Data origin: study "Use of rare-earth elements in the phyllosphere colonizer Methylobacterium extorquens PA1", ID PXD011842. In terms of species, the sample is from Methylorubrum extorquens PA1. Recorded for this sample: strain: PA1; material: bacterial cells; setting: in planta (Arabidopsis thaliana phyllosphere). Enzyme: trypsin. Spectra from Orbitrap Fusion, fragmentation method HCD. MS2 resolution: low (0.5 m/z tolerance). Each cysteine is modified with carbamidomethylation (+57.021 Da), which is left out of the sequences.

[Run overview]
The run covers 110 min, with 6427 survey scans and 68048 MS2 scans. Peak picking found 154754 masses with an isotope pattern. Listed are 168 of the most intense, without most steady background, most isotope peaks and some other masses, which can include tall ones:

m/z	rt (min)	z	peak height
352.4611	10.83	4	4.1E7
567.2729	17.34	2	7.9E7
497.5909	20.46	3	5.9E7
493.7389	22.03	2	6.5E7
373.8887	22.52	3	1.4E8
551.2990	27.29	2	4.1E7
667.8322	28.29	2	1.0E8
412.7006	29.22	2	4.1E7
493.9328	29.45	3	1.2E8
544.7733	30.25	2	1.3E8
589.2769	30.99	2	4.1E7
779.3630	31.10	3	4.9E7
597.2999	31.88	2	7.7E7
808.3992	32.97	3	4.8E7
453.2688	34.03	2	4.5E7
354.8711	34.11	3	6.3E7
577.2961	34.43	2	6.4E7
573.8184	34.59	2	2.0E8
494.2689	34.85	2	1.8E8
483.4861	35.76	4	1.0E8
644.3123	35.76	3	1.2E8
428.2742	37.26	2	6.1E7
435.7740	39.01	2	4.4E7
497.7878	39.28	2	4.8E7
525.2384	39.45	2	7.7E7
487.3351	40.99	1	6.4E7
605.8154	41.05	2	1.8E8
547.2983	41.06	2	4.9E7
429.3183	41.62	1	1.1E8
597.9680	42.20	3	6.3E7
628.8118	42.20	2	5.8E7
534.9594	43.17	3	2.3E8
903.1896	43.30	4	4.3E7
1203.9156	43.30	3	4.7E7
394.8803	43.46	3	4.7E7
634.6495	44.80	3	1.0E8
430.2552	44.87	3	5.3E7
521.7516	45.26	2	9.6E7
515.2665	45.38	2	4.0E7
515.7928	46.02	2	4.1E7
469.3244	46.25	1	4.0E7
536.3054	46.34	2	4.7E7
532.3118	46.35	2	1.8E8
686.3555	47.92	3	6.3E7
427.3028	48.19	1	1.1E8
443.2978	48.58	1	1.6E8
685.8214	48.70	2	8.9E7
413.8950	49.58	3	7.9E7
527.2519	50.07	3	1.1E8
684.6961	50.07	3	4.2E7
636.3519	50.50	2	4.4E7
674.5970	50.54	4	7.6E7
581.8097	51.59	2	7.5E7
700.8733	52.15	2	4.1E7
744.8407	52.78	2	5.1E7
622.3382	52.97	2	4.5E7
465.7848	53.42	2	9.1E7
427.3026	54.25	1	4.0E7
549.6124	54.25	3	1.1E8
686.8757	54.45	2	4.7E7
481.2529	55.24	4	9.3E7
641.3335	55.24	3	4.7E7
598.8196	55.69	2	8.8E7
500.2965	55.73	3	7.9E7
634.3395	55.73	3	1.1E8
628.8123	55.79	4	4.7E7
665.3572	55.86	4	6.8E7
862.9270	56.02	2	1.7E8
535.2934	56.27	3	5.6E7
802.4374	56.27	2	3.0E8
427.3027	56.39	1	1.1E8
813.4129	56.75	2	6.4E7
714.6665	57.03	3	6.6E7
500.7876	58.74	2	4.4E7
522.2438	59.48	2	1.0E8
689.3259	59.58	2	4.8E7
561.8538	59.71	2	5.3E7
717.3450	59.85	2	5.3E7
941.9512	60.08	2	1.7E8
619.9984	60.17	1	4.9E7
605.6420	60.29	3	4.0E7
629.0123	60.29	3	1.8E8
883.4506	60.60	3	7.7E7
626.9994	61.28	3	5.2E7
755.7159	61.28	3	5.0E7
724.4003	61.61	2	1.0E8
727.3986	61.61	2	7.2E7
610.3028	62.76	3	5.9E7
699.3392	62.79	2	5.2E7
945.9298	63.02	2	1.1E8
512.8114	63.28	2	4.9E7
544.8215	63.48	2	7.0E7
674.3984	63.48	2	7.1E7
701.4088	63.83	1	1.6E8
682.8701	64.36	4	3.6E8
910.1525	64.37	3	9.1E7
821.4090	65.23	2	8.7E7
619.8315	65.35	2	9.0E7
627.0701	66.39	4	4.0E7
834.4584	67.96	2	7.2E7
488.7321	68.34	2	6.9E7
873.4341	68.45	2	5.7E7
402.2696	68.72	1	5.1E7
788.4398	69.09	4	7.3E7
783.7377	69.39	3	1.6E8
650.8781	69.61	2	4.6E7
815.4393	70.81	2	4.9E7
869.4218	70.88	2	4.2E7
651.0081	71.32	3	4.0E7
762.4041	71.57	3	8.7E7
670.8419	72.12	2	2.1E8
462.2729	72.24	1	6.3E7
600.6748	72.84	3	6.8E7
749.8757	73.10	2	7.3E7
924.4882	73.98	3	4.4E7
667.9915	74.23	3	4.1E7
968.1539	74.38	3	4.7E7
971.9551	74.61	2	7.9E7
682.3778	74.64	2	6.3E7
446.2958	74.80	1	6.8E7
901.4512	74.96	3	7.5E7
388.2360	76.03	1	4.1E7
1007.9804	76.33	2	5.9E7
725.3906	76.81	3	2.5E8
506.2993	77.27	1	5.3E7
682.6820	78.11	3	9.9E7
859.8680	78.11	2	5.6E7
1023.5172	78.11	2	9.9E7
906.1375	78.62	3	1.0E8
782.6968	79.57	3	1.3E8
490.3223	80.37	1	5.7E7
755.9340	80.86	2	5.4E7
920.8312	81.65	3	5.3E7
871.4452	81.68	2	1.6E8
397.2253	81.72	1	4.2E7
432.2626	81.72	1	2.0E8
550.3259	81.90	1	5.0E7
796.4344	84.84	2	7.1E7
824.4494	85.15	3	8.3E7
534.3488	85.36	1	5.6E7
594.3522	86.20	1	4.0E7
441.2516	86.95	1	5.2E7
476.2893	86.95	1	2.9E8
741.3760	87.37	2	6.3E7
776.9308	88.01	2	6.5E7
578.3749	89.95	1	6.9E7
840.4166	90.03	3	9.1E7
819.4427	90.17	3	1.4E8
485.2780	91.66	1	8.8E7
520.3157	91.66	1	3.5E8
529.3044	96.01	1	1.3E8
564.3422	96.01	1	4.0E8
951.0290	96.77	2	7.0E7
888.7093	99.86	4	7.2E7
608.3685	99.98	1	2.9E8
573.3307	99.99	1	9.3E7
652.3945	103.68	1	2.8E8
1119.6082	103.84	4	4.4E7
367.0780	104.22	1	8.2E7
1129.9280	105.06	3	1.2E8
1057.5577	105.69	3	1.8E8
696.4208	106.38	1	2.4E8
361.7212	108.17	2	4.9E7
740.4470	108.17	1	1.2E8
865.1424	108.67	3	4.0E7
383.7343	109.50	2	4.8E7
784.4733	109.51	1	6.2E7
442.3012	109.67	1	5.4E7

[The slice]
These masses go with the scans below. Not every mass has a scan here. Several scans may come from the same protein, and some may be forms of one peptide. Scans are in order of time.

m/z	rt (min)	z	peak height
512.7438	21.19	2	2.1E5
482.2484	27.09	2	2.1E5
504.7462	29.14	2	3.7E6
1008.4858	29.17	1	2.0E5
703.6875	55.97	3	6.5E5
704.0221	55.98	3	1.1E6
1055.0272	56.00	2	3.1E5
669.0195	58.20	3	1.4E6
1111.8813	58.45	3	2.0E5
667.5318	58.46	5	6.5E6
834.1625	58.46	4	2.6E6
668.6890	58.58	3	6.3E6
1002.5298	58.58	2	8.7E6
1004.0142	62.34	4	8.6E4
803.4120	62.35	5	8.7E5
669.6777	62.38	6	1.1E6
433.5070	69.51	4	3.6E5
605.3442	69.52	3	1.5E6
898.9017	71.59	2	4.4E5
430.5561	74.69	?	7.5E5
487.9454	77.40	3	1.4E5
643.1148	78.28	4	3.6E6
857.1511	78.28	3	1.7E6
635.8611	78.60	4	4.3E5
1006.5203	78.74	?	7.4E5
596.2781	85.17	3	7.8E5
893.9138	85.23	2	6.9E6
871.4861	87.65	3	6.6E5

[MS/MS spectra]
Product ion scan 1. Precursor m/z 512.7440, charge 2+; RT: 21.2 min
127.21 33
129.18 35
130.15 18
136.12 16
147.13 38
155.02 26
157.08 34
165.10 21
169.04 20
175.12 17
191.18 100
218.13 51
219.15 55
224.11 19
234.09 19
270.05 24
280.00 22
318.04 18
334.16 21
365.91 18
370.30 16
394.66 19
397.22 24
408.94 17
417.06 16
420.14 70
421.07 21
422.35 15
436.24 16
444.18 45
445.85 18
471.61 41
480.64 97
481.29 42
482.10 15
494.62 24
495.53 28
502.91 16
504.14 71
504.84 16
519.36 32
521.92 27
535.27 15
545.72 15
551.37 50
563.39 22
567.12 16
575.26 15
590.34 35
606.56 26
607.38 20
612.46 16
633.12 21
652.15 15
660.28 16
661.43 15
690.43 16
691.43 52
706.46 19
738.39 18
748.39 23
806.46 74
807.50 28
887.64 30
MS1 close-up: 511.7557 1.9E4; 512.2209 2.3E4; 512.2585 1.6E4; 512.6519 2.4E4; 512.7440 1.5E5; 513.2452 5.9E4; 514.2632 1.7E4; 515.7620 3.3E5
Putative peptide: M[Oxidation]ADTAVAMAK
Match probability: 0.99
Other possibilities: none found
Peak assignments:
- y1-H2O, 129.18
- y1, 147.13
- a2, 191.18
- y2, 218.13
- b2, 219.15
- b3, 334.16
- y4, 420.14
- y4 isotope, 421.07
- p-H2O 2+, 504.14
- y5, 519.36
- y6, 590.34
- y7, 691.43
- y8, 806.46
- y8 isotope, 807.50

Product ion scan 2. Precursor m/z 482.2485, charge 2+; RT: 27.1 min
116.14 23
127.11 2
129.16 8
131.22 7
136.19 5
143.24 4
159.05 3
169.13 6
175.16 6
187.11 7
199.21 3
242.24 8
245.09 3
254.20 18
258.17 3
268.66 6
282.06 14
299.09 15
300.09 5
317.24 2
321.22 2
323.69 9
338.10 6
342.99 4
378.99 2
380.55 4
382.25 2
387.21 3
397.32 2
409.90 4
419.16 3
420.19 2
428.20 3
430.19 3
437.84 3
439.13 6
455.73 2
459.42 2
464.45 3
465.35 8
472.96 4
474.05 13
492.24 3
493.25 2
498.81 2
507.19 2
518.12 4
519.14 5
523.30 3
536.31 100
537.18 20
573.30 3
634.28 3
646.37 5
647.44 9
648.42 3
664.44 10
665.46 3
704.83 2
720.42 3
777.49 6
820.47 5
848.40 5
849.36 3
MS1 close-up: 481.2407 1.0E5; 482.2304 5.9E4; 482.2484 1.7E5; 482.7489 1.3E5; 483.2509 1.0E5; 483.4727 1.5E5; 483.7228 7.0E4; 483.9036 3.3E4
Putative peptide: EGLQPTYR
Match probability: 0.99
Other possibilities: none found
Peak assignments:
- Y immonium, 136.19
- a2, 159.05
- b2-H2O, 169.13
- y1, 175.16
- b2, 187.11
- b3-H2O, 282.06
- y2-NH3, 321.22
- y5-H2O 2+, 323.69
- y2, 338.10
- b4, 428.20
- y3, 439.13
- b5-H2O, 507.19
- y4, 536.31
- y4 isotope, 537.18
- y5-H2O, 646.37
- y5-NH3, 647.44
- y5-NH3 isotope, 648.42
- y5, 664.44
- y5 isotope, 665.46
- y6, 777.49

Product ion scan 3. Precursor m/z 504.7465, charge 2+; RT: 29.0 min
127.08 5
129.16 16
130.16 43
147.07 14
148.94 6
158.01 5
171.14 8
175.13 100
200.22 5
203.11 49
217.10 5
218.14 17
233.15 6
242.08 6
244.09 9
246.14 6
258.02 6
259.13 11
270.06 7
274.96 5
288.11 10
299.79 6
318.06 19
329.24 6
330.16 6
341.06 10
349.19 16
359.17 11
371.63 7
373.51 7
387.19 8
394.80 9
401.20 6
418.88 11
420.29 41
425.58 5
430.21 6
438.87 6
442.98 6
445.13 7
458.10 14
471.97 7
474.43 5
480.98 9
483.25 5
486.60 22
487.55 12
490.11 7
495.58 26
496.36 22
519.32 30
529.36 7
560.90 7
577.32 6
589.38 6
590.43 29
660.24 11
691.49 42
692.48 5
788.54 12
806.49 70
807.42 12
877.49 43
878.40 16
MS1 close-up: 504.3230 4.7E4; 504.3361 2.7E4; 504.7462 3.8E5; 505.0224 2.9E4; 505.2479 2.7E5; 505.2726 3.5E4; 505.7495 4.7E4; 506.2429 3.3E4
Relative to scan 1, the neutral mass is about 16.00 Da lighter. The peaks in common include that scan's y1, y2, y4, y5, y6, y7 and y8. Shifted by that mass: that scan's b2 to 203.11, b3 to 318.06.
Putative peptide: MADTAVAMAK
Match probability: 0.99
Other possibilities: none found
Peak assignments:
- y1-H2O, 129.16
- y1, 147.07
- a2, 175.13
- y2-H2O, 200.22
- b2, 203.11
- y2, 218.14
- b3, 318.06
- y3, 349.19
- b4-H2O, 401.20
- y4, 420.29
- b5, 490.11
- p-H2O 2+, 495.58
- y5, 519.32
- b6, 589.38
- y6, 590.43
- b7, 660.24
- y7, 691.49
- y7 isotope, 692.48
- y8, 806.49
- y8 isotope, 807.42
- y9, 877.49
- y9 isotope, 878.40

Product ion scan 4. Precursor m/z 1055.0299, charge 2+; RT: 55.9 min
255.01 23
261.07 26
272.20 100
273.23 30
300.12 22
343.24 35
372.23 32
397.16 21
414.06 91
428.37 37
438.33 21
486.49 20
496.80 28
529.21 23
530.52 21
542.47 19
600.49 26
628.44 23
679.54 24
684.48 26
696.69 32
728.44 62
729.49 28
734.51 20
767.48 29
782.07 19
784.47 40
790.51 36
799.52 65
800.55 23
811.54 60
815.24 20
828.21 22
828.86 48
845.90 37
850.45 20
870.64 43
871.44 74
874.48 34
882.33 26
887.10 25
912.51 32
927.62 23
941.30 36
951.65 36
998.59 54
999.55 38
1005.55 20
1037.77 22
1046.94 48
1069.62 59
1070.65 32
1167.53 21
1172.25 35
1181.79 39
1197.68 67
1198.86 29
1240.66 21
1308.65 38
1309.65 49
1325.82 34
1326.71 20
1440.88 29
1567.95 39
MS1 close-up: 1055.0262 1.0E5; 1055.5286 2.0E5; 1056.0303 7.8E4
Putative peptide: WINEQIQQAQAAQADAAPR
Match probability: 0.99
Other possibilities: none found
Peak assignments:
- y2 or a2, 272.20
- b2, 300.12
- y3, 343.24
- b3-NH3, 397.16
- y5, 529.21
- y6, 600.49
- y7, 728.44
- y7 isotope, 729.49
- b6-NH3, 767.48
- b6, 784.47
- y8, 799.52
- y8 isotope, 800.55
- y9, 870.64
- b7, 912.51
- y10, 998.59
- y10 isotope, 999.55
- y11, 1069.62
- y11 isotope, 1070.65
- y12, 1197.68
- y12 isotope, 1198.86
- y13, 1325.82
- y13 isotope, 1326.71

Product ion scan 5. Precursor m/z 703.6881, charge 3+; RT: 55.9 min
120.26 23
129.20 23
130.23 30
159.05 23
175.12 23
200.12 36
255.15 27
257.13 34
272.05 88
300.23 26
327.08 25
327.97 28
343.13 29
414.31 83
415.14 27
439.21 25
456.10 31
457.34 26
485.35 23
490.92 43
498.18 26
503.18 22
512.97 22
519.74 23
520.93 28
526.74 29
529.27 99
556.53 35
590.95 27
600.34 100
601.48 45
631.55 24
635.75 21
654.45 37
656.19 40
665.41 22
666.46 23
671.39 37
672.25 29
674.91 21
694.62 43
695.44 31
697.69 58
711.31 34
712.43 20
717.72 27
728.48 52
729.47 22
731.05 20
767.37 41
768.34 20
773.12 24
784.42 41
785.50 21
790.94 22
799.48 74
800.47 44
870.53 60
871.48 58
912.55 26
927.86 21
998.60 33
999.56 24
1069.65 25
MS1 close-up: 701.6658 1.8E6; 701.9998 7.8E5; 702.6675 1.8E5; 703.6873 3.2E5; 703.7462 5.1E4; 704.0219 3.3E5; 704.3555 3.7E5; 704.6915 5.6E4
Same neutral mass as scan 4, in a different charge state and at about the same time. Recurring here: scan 4's y3, y5, y6, y7, y8, y9, y10 and y11.
Putative peptide: WINEQIQQAQAAQADAAPR
Match probability: 0.99
Other possibilities: none found
Peak assignments:
- y1, 175.12
- b2, 300.23
- y3, 343.13
- y4 or b3, 414.31
- b8 2+, 520.93
- y5, 529.27
- b9 2+, 556.53
- y6, 600.34
- y6 isotope, 601.48
- b11 2+, 656.19
- b5, 671.39
- p-H2O 3+, 697.69
- y7, 728.48
- y7 isotope, 729.47
- b14 2+, 790.94
- y8, 799.48
- y8 isotope, 800.47
- y9, 870.53
- b7, 912.55
- y10, 998.60
- y10 isotope, 999.56
- y11, 1069.65

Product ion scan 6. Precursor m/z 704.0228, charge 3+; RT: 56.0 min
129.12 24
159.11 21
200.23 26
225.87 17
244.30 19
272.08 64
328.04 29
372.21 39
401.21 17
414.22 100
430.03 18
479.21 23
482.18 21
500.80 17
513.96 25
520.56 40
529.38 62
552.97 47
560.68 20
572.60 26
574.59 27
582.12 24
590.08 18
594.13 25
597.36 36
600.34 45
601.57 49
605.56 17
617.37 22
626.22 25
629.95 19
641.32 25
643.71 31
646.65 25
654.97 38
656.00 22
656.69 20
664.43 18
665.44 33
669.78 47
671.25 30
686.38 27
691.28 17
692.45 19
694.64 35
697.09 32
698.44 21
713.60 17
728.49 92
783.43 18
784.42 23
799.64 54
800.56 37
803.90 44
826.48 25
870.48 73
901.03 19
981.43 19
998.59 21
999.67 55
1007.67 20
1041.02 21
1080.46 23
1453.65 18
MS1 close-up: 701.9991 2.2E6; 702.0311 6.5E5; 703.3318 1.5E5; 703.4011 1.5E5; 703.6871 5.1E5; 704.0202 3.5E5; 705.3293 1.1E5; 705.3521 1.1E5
Putative peptide: WINEQIQQAQAAQADAAPR via the M+1 peak
Match probability: 0.99
Other possibilities: none found
Peak assignments:
- W immonium, 159.11
- y2 or a2, 272.08
- y4 or b3, 414.22
- y5, 529.38
- y6, 600.34
- b5, 671.25
- b12 2+, 691.28
- y7, 728.49
- b6, 784.42
- y8, 799.64
- y9, 870.48
- y10, 998.59

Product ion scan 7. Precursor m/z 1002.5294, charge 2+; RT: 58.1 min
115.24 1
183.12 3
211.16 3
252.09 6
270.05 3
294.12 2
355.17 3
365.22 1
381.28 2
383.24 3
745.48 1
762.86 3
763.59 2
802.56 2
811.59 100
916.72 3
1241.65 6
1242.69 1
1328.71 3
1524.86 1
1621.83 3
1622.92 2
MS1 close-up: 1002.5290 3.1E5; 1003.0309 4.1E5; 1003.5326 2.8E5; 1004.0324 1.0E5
Putative peptide: ATPLPPVSPAEQAQAAASAAR
Match probability: 0.90
Other possibilities: none found
Peak assignments:
- b3-H2O, 252.09
- b3, 270.05
- a4, 355.17
- b4-H2O, 365.22
- b4, 383.24
- y16 2+, 762.86
- y17-H2O 2+, 802.56
- y17 2+, 811.59
- y19 2+, 916.72
- y14, 1328.71
- y16, 1524.86
- y17, 1621.83
- y17 isotope, 1622.92

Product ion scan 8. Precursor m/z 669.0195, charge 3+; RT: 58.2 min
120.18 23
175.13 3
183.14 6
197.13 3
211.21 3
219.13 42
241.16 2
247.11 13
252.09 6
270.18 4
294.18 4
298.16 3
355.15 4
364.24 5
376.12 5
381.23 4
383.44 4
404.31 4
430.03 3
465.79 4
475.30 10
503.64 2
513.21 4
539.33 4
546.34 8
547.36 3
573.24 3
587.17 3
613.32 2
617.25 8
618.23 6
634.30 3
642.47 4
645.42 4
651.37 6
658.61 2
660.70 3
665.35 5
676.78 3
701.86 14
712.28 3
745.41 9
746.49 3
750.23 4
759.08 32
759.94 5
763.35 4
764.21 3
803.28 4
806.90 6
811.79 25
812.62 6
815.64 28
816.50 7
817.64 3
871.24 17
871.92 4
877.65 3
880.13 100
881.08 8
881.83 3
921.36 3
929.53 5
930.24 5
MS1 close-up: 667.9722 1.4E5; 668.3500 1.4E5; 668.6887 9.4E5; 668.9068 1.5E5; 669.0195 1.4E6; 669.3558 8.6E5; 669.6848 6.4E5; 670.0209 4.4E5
Putative peptide: ATPLPPVSPAEQ[Deamidated]AQAAASAAR
Match probability: 0.70
Other possibilities: ATPLPPVSPAEQAQ[Deamidated]AAASAAR (confidence 0.20)
These differ only in where the modification sits.
Peak assignments, taking the likeliest candidate:
- y1, 175.13
- b3, 270.18
- y4, 404.31
- y5, 475.30
- y6, 546.34
- y6 isotope, 547.36
- y7, 617.25
- y14 2+, 665.35
- y8, 745.41
- y8 isotope, 746.49
- y17 2+, 811.79
- b19 2+, 880.13

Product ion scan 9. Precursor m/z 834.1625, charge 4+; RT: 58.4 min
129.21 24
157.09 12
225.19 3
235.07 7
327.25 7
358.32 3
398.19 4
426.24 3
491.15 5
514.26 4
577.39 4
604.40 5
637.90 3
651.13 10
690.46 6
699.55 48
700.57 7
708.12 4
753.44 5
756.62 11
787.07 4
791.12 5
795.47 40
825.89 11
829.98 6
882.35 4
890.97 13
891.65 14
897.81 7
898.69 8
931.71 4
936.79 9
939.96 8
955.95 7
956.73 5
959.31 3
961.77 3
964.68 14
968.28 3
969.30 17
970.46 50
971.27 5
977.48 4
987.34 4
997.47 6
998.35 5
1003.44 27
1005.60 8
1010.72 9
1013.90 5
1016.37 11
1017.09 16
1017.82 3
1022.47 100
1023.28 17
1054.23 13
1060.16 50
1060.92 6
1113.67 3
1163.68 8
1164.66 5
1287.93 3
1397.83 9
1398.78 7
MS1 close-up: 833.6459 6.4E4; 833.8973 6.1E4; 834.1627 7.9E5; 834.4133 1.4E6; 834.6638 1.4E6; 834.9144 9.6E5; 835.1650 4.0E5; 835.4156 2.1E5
Putative peptide: GVLGVTDRPNVSIDFNHDPHSSTFHLDQTK
Match probability: 0.99
Other possibilities: none found
Peak assignments:
- a2 or y1-H2O, 129.21
- b2, 157.09
- b4, 327.25
- y3-H2O, 358.32
- b5, 426.24
- y4, 491.15
- y5, 604.40
- y11 2+, 651.13
- y12 2+, 699.55
- y15 2+, 882.35
- y24 3+, 936.79
- y16 2+, 955.95
- b18 2+, 969.30
- y25 3+, 970.46
- y26 3+, 1003.44
- y27-H2O 3+, 1016.37
- b19 2+, 1017.82
- y27 3+, 1022.47
- y28-H2O 3+ or y28-NH3 3+, 1054.23
- y28 3+, 1060.16
- y19 2+, 1113.67
- y12, 1397.83
- y12 isotope, 1398.78

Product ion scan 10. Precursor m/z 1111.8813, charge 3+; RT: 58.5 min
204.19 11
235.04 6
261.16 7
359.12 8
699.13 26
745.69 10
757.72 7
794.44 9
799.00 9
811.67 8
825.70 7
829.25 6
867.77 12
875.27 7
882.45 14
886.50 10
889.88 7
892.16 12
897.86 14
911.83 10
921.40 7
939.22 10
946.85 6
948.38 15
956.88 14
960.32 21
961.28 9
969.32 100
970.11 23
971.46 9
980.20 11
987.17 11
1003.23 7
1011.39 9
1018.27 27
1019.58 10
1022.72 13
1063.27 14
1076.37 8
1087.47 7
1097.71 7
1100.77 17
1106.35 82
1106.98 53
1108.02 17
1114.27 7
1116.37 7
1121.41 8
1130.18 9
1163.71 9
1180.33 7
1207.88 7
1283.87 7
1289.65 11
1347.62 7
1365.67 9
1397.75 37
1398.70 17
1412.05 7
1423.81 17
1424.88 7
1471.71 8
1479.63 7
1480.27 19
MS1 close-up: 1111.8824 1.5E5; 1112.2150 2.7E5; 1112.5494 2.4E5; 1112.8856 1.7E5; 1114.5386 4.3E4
The same neutral mass as scan 9, at another charge and at about the same time. The peaks in common include scan 9's b18 2+, y12, y15 2+ and y26 3+.
Putative peptide: GVLGVTDRPNVSIDFNHDPHSSTFHLDQTK
Match probability: 0.90
Other possibilities: none found
Peak assignments:
- y3-NH3, 359.12
- y14 2+, 825.70
- y15 2+, 882.45
- b17 2+, 911.83
- y16-H2O 2+, 946.85
- b18-H2O 2+ or b18-NH3 2+, 960.32
- b18 2+, 969.32
- y8-H2O, 971.46
- b27 3+, 987.17
- y26 3+, 1003.23
- b29 3+, 1063.27
- y9, 1076.37
- y10, 1163.71
- b25 2+, 1365.67
- y12, 1397.75
- y12 isotope, 1398.70
- b14, 1423.81
- b14 isotope, 1424.88
- b27 2+, 1479.63

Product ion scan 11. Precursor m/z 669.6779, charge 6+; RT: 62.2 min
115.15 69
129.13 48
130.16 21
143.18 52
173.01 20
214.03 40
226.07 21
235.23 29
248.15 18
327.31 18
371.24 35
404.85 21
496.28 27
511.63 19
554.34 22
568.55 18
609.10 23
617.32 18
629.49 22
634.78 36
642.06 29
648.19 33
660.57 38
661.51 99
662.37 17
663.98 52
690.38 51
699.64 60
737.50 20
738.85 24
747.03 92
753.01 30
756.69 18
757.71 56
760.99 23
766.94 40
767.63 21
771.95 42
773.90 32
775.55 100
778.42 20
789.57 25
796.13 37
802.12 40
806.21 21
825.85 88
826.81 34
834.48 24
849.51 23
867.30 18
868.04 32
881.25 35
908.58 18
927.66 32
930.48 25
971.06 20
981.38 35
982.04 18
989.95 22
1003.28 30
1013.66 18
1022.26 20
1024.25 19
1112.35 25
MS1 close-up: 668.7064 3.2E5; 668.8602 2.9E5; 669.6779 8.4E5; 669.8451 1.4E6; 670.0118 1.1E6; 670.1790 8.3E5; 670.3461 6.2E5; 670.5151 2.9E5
Against scan 9, the neutral mass is about 679.40 Da heavier. The peaks in common include that scan's y12 2+, y26 3+ and y27 3+.
Putative peptide: AAAAGPLKGVLGVTDRPNVSIDFNHDPHSSTFHLDQTK
Match probability: 0.90
Other possibilities: none found
Peak assignments:
- a2, 115.15
- y1-H2O, 129.13
- b2, 143.18
- b3, 214.03
- y2, 248.15
- y6 2+, 371.24
- b15 2+, 661.51
- y12 2+, 699.64
- b9, 737.50
- y26 3+, 1003.28
- y17 2+, 1013.66
- y27 3+, 1022.26

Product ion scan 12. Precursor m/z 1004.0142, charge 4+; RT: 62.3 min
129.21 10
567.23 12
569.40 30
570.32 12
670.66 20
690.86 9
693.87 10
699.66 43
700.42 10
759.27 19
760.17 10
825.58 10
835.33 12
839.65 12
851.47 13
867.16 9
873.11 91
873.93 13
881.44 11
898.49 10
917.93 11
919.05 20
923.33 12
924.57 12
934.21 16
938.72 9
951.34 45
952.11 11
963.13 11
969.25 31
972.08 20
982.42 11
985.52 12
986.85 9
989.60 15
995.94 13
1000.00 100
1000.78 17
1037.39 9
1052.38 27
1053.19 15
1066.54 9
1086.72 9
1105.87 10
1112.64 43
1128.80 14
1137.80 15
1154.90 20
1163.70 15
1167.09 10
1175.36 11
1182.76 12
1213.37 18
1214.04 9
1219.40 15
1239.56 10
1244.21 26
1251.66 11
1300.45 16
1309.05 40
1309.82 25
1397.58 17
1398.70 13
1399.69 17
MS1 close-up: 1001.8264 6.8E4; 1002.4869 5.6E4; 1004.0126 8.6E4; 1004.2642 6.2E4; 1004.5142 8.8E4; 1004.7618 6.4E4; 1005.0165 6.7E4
Against scan 10, the neutral mass is about 679.41 Da heavier. Recurring here: that scan's y10, y12 and y14 2+. Shifted by that mass, divided by the ion's charge: scan 10's b17 2+ to 1251.66 (b25 2+ here), b18 2+ to 1309.05 (b26 2+ here).
Putative peptide: AAAAGPLKGVLGVTDRPNVSIDFNHDPHSSTFHLDQTK
Match probability: 0.90
Other possibilities: none found
Peak assignments:
- y12 2+, 699.66
- y14 2+, 825.58
- b26 3+, 873.11
- b21-H2O 2+, 985.52
- y8, 989.60
- b22 2+, 1052.38
- y10, 1163.70
- b24 2+, 1182.76
- b25 2+, 1251.66
- y11 or b26-NH3 2+, 1300.45
- b26 2+, 1309.05
- y12, 1397.58
- y12 isotope, 1398.70

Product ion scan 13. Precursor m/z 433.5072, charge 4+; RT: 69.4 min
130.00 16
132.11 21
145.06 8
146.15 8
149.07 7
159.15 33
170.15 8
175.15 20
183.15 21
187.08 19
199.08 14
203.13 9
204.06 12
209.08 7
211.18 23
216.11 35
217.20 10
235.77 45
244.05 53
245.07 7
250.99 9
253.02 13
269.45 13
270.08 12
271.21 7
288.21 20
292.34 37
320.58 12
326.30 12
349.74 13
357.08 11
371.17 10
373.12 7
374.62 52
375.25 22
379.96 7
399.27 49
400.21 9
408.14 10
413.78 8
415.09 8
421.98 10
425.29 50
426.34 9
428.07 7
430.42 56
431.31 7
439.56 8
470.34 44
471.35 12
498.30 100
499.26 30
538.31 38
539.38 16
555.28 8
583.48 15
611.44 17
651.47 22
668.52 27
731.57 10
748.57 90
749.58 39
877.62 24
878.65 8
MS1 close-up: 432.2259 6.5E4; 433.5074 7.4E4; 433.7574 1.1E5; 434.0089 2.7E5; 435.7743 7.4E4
Putative peptide: LREVLGWEPLIHLR
Match probability: 0.99
Other possibilities: none found
Peak assignments:
- W immonium, 159.15
- y1, 175.15
- y2, 288.21
- a3, 371.17
- y9 3+ or y6 2+, 374.62
- b3, 399.27
- b3 isotope, 400.21
- y3, 425.29
- y3 isotope, 426.34
- b7 2+, 428.07
- b4, 498.30
- b4 isotope, 499.26
- y4, 538.31
- y4 isotope, 539.38
- b5, 611.44
- y5, 651.47
- b6, 668.52
- y12 2+, 731.57
- y6, 748.57
- y6 isotope, 749.58
- y7, 877.62
- y7 isotope, 878.65

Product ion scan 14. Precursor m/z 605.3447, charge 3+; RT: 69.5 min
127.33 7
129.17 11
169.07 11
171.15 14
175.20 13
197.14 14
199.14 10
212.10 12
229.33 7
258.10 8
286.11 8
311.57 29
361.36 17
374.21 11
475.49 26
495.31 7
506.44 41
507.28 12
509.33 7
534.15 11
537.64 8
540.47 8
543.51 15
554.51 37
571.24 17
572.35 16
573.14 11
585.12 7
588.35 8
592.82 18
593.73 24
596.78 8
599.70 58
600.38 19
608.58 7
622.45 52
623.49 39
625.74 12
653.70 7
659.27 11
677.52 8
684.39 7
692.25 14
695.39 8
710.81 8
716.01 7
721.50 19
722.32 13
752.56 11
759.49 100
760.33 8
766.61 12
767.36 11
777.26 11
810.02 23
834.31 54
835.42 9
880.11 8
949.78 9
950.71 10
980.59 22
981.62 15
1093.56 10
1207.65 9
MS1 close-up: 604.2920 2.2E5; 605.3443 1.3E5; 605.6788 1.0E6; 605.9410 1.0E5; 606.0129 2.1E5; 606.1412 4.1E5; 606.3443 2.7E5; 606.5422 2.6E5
Putative peptide: VPTPNVSAVDLVFTAKR
Match probability: 0.99
Other possibilities: none found
Peak assignments:
- y1, 175.20
- b2, 197.14
- y6 2+, 361.36
- y3 or y10 3+, 374.21
- y8 2+ or y4, 475.49
- y14 3+, 506.44
- b5, 509.33
- b12 2+, 596.78
- p-H2O 3+, 599.70
- b6, 608.58
- y5, 622.45
- y12 2+, 653.70
- b7-H2O, 677.52
- b7, 695.39
- y13 2+, 710.81
- y6, 721.50
- b8, 766.61
- b10, 980.59
- b10 isotope, 981.62
- b11, 1093.56

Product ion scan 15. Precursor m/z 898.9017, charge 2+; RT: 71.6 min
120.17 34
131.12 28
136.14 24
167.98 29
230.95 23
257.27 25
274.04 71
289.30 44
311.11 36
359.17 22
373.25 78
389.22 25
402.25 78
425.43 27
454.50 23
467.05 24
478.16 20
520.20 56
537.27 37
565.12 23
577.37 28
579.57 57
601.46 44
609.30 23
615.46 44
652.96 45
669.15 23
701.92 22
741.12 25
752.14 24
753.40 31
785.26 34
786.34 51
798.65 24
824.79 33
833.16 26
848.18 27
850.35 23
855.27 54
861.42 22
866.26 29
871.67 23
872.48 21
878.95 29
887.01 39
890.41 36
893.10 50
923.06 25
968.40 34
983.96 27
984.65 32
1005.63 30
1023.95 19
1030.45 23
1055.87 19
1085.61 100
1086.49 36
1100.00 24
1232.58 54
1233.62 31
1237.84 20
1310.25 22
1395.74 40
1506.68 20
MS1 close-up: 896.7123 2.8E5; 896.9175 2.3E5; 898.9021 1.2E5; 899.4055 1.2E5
Putative peptide: LCQYFTEDYGFPTR
Match probability: 0.99
Other possibilities: none found
Peak assignments:
- F immonium, 120.17
- Y immonium, 136.14
- b2, 274.04
- y3, 373.25
- b3, 402.25
- y4, 520.20
- a4, 537.27
- b4, 565.12
- y5, 577.37
- y7, 855.27
- y8, 984.65
- y9, 1085.61
- y9 isotope, 1086.49
- y10, 1232.58
- y10 isotope, 1233.62
- y11, 1395.74
- y12-NH3, 1506.68

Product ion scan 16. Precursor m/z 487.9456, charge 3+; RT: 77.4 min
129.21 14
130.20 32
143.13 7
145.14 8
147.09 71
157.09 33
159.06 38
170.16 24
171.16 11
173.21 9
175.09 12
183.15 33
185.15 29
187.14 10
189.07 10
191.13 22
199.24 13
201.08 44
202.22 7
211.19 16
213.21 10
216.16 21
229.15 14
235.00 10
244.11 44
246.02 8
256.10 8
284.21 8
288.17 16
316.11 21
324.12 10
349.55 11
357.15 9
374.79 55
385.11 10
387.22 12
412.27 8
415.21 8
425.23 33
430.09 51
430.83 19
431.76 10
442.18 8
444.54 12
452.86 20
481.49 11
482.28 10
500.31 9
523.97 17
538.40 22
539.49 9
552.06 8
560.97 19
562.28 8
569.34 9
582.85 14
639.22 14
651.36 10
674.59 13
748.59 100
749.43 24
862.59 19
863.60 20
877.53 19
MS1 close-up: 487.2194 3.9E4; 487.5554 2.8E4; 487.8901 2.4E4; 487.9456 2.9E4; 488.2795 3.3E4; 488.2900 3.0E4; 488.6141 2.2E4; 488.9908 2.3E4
Compared with scan 13, the neutral mass is about 269.18 Da lighter. The peaks in common include scan 13's y1, y2, y3, y4, y5, y6 and y7. Moved by the same mass: scan 13's b4 to 229.15 (b2 here).
Putative peptide: EVLGWEPLIHLR
Match probability: 0.99
Other possibilities: none found
Peak assignments:
- y1-H2O, 157.09
- W immonium, 159.06
- y1, 175.09
- a2, 201.08
- b2-H2O, 211.19
- y3 2+, 213.21
- b2, 229.15
- y2, 288.17
- y6 2+, 374.79
- y3, 425.23
- y4, 538.40
- y4 isotope, 539.49
- y9-H2O 2+, 552.06
- y9 2+, 560.97
- y5, 651.36
- y6, 748.59
- y6 isotope, 749.43
- y7, 877.53

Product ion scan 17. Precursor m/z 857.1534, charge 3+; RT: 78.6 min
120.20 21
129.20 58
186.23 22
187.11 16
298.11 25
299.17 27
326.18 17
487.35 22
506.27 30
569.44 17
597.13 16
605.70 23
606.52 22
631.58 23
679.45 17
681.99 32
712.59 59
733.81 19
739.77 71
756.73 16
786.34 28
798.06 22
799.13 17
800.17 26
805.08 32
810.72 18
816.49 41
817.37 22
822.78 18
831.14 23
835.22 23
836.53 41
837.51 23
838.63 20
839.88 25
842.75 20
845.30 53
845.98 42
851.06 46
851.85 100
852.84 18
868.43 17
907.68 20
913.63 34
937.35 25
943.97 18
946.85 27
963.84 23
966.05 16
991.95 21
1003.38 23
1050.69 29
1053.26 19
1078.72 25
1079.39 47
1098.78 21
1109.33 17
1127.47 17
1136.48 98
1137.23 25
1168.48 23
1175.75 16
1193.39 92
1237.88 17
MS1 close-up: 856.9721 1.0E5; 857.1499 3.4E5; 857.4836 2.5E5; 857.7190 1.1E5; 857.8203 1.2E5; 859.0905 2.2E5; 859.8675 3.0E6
Putative peptide: GKLDGTAIRVPTPNVSAVDLVFTAK
Match probability: 0.90
Other possibilities: none found
Peak assignments:
- F immonium, 120.20
- y1-H2O, 129.20
- b2, 186.23
- b3, 299.17
- b10 2+, 506.27
- b12 2+ or y17 3+, 605.70
- b17 2+, 839.88
- p-H2O 3+, 851.06
- y17 2+, 907.68
- b19 2+, 946.85
- b20 2+, 1003.38
- y10, 1050.69
- y21 2+, 1078.72
- y22 2+, 1136.48

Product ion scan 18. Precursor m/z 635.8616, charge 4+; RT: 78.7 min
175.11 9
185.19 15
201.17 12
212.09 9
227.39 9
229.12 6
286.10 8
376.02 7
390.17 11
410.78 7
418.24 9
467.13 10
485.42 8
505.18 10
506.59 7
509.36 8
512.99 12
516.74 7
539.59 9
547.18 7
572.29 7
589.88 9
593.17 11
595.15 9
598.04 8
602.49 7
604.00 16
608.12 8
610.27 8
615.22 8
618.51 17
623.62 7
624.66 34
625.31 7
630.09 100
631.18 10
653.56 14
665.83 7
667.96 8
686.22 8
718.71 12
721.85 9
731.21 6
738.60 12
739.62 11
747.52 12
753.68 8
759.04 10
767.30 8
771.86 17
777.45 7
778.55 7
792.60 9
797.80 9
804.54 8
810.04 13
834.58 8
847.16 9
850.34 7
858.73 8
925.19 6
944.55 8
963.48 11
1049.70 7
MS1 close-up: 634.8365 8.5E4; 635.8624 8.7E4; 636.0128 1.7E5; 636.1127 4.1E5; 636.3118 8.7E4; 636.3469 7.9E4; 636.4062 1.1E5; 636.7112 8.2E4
Putative peptide: LDGTAIRVPTPNVSAVDLVFTAKR
Match probability: 0.99
Other possibilities: none found
Peak assignments:
- y1, 175.11
- a2, 201.17
- b2, 229.12
- b3, 286.10
- b10 2+, 512.99
- y11 2+, 604.00
- b12 2+, 618.51
- y12 2+, 653.56
- b13 2+, 667.96
- y14 2+, 759.04
- y7, 834.58

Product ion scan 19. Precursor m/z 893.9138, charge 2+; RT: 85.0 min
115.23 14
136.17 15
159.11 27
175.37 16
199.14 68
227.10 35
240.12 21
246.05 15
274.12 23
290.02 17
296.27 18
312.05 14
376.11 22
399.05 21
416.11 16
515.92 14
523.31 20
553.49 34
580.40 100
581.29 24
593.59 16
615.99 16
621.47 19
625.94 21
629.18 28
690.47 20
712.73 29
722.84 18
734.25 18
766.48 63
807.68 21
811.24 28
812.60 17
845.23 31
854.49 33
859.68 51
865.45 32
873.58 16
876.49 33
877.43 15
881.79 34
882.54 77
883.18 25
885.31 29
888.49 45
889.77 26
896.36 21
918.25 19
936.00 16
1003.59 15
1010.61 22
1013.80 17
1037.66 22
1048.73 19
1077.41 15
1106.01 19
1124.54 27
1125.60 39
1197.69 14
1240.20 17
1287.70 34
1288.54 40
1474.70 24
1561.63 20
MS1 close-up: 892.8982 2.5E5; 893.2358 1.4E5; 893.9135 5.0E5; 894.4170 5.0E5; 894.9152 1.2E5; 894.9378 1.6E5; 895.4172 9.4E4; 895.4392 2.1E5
Putative peptide: ILSWYDNEWGFSNR
Match probability: 0.99
Other possibilities: none found
Peak assignments:
- Y immonium, 136.17
- W immonium, 159.11
- a2, 199.14
- b2, 227.10
- b3-H2O, 296.27
- y4, 523.31
- y5, 580.40
- y5 isotope, 581.29
- y6, 766.48
- p-H2O 2+, 885.31
- b8-H2O, 1003.59
- y9, 1124.54
- y10, 1287.70

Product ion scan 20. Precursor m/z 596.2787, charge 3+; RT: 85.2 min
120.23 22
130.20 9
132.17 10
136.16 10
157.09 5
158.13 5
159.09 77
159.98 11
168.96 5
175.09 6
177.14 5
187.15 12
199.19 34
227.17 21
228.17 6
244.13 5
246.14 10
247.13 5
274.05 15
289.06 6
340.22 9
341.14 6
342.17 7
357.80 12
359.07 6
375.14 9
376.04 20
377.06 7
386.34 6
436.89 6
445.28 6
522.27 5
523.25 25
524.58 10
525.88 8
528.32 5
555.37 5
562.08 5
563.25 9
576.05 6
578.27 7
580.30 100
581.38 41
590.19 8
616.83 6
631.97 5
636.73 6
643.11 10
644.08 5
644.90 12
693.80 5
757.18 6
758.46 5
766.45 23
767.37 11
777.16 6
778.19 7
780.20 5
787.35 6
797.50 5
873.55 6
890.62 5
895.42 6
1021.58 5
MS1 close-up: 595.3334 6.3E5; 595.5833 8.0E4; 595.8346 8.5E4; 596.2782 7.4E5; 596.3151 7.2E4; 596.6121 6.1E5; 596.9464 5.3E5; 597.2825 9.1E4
Same neutral mass as scan 19, at another charge and at about the same time. Shared peaks include scan 19's b2, y4, y5 and y6.
Putative peptide: ILSWYDNEWGFSNR
Match probability: 0.99
Other possibilities: none found
Peak assignments:
- Y immonium, 136.16
- y1-H2O, 157.09
- W immonium, 159.09
- y1, 175.09
- a2, 199.19
- b2, 227.17
- y2, 289.06
- y3, 376.04
- y3 isotope, 377.06
- y4, 523.25
- y5, 580.30
- y5 isotope, 581.38
- y6, 766.45
- y6 isotope, 767.37
- y7, 895.42
- b8, 1021.58

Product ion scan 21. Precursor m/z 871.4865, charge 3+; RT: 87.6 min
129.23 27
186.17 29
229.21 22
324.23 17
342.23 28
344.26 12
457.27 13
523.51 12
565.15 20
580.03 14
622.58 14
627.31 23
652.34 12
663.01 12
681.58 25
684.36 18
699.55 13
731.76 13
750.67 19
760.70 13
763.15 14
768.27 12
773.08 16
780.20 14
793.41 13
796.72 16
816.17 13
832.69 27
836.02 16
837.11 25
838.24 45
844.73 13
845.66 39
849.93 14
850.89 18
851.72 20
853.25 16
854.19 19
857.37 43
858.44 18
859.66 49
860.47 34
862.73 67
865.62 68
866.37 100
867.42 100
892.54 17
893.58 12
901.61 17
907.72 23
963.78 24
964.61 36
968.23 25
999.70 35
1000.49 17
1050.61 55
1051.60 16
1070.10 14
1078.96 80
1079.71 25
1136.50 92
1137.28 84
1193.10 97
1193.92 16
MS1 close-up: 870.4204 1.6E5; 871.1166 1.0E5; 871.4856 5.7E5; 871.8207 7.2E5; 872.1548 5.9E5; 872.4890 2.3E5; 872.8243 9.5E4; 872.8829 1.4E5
Putative peptide: GK[Carbamyl]LDGTAIRVPTPNVSAVDLVFTAK
Match probability: 0.40
Other possibilities: [Carbamyl]-GKLDGTAIRVPTPNVSAVDLVFTAK (confidence 0.30)
These differ only in where the modification sits.
Peak assignments, taking the likeliest candidate:
- b2 or b4 2+, 229.21
- b3-H2O, 324.23
- b3, 342.23
- b4, 457.27
- y5, 565.15
- b12 2+, 627.31
- y14 2+, 731.76
- b15-H2O 2+, 773.08
- y15 2+, 780.20
- y7, 793.41
- p-H2O 3+, 865.62
- y8, 892.54
- y8 isotope, 893.58
- b18-H2O 2+, 901.61
- y17 2+, 907.72
- b19 2+, 968.23
- y19 2+, 999.70
- y10, 1050.61
- y10 isotope, 1051.60
- y21 2+, 1078.96
- y22 2+, 1136.50
- y23 2+, 1193.10

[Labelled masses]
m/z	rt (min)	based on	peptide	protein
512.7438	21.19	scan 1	M[Oxidation]ADTAVAMAK	gapA
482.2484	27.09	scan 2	EGLQPTYR	gme
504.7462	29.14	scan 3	MADTAVAMAK	gapA
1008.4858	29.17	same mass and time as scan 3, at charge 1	MADTAVAMAK	gapA
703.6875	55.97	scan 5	WINEQIQQAQAAQADAAPR	gme
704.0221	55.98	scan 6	WINEQIQQAQAAQADAAPR via the M+1 peak	gme
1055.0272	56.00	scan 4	WINEQIQQAQAAQADAAPR	gme
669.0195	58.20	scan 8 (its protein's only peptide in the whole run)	ATPLPPVSPAEQ[Deamidated]AQAAASAAR (site uncertain)	proton-translocating NAD(P)(+) transhydrogenase (A0A1S1P888) (rests on one peptide)
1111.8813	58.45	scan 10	GVLGVTDRPNVSIDFNHDPHSSTFHLDQTK	gapA
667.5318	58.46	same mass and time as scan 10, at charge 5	GVLGVTDRPNVSIDFNHDPHSSTFHLDQTK	gapA
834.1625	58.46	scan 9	GVLGVTDRPNVSIDFNHDPHSSTFHLDQTK	gapA
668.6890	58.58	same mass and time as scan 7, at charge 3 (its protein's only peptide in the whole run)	ATPLPPVSPAEQAQAAASAAR	proton-translocating NAD(P)(+) transhydrogenase (A0A1S1P888) (rests on one peptide)
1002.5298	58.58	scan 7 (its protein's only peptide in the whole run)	ATPLPPVSPAEQAQAAASAAR	proton-translocating NAD(P)(+) transhydrogenase (A0A1S1P888) (rests on one peptide)
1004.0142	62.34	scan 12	AAAAGPLKGVLGVTDRPNVSIDFNHDPHSSTFHLDQTK	gapA
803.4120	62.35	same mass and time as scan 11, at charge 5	AAAAGPLKGVLGVTDRPNVSIDFNHDPHSSTFHLDQTK	gapA
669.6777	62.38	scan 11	AAAAGPLKGVLGVTDRPNVSIDFNHDPHSSTFHLDQTK	gapA
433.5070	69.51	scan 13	LREVLGWEPLIHLR	gme
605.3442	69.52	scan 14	VPTPNVSAVDLVFTAKR	gapA
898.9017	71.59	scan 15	LCQYFTEDYGFPTR	gme
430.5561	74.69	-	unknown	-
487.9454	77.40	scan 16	EVLGWEPLIHLR	gme
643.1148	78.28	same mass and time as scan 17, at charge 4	GKLDGTAIRVPTPNVSAVDLVFTAK	gapA
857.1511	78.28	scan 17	GKLDGTAIRVPTPNVSAVDLVFTAK	gapA
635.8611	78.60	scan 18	LDGTAIRVPTPNVSAVDLVFTAKR	gapA
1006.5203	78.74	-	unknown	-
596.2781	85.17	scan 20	ILSWYDNEWGFSNR	gapA
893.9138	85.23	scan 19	ILSWYDNEWGFSNR	gapA
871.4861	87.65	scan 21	GK[Carbamyl]LDGTAIRVPTPNVSAVDLVFTAK (only a guess)	gapA, if the peptide is right

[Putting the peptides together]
- Scans 1, 3, 9, 10, 11, 12, 14, 17, 18, 19 and 20: 7 peptides of Glyceraldehyde-3-phosphate dehydrogenase (gapA, A0A1P8QU99, Methylorubrum extorquens). These scans cover residues 226-251, 264-301 and 310-333 of its 335 residues. Scan 21 may belong here too.
- Scans 2, 4, 5, 6, 13, 15 and 16: 5 peptides of GDP-mannose 3,5-epimerase (gme, A0A1S1P616, Methylorubrum extorquens). These scans cover residues 157-170 and 289-329 of its 333 residues.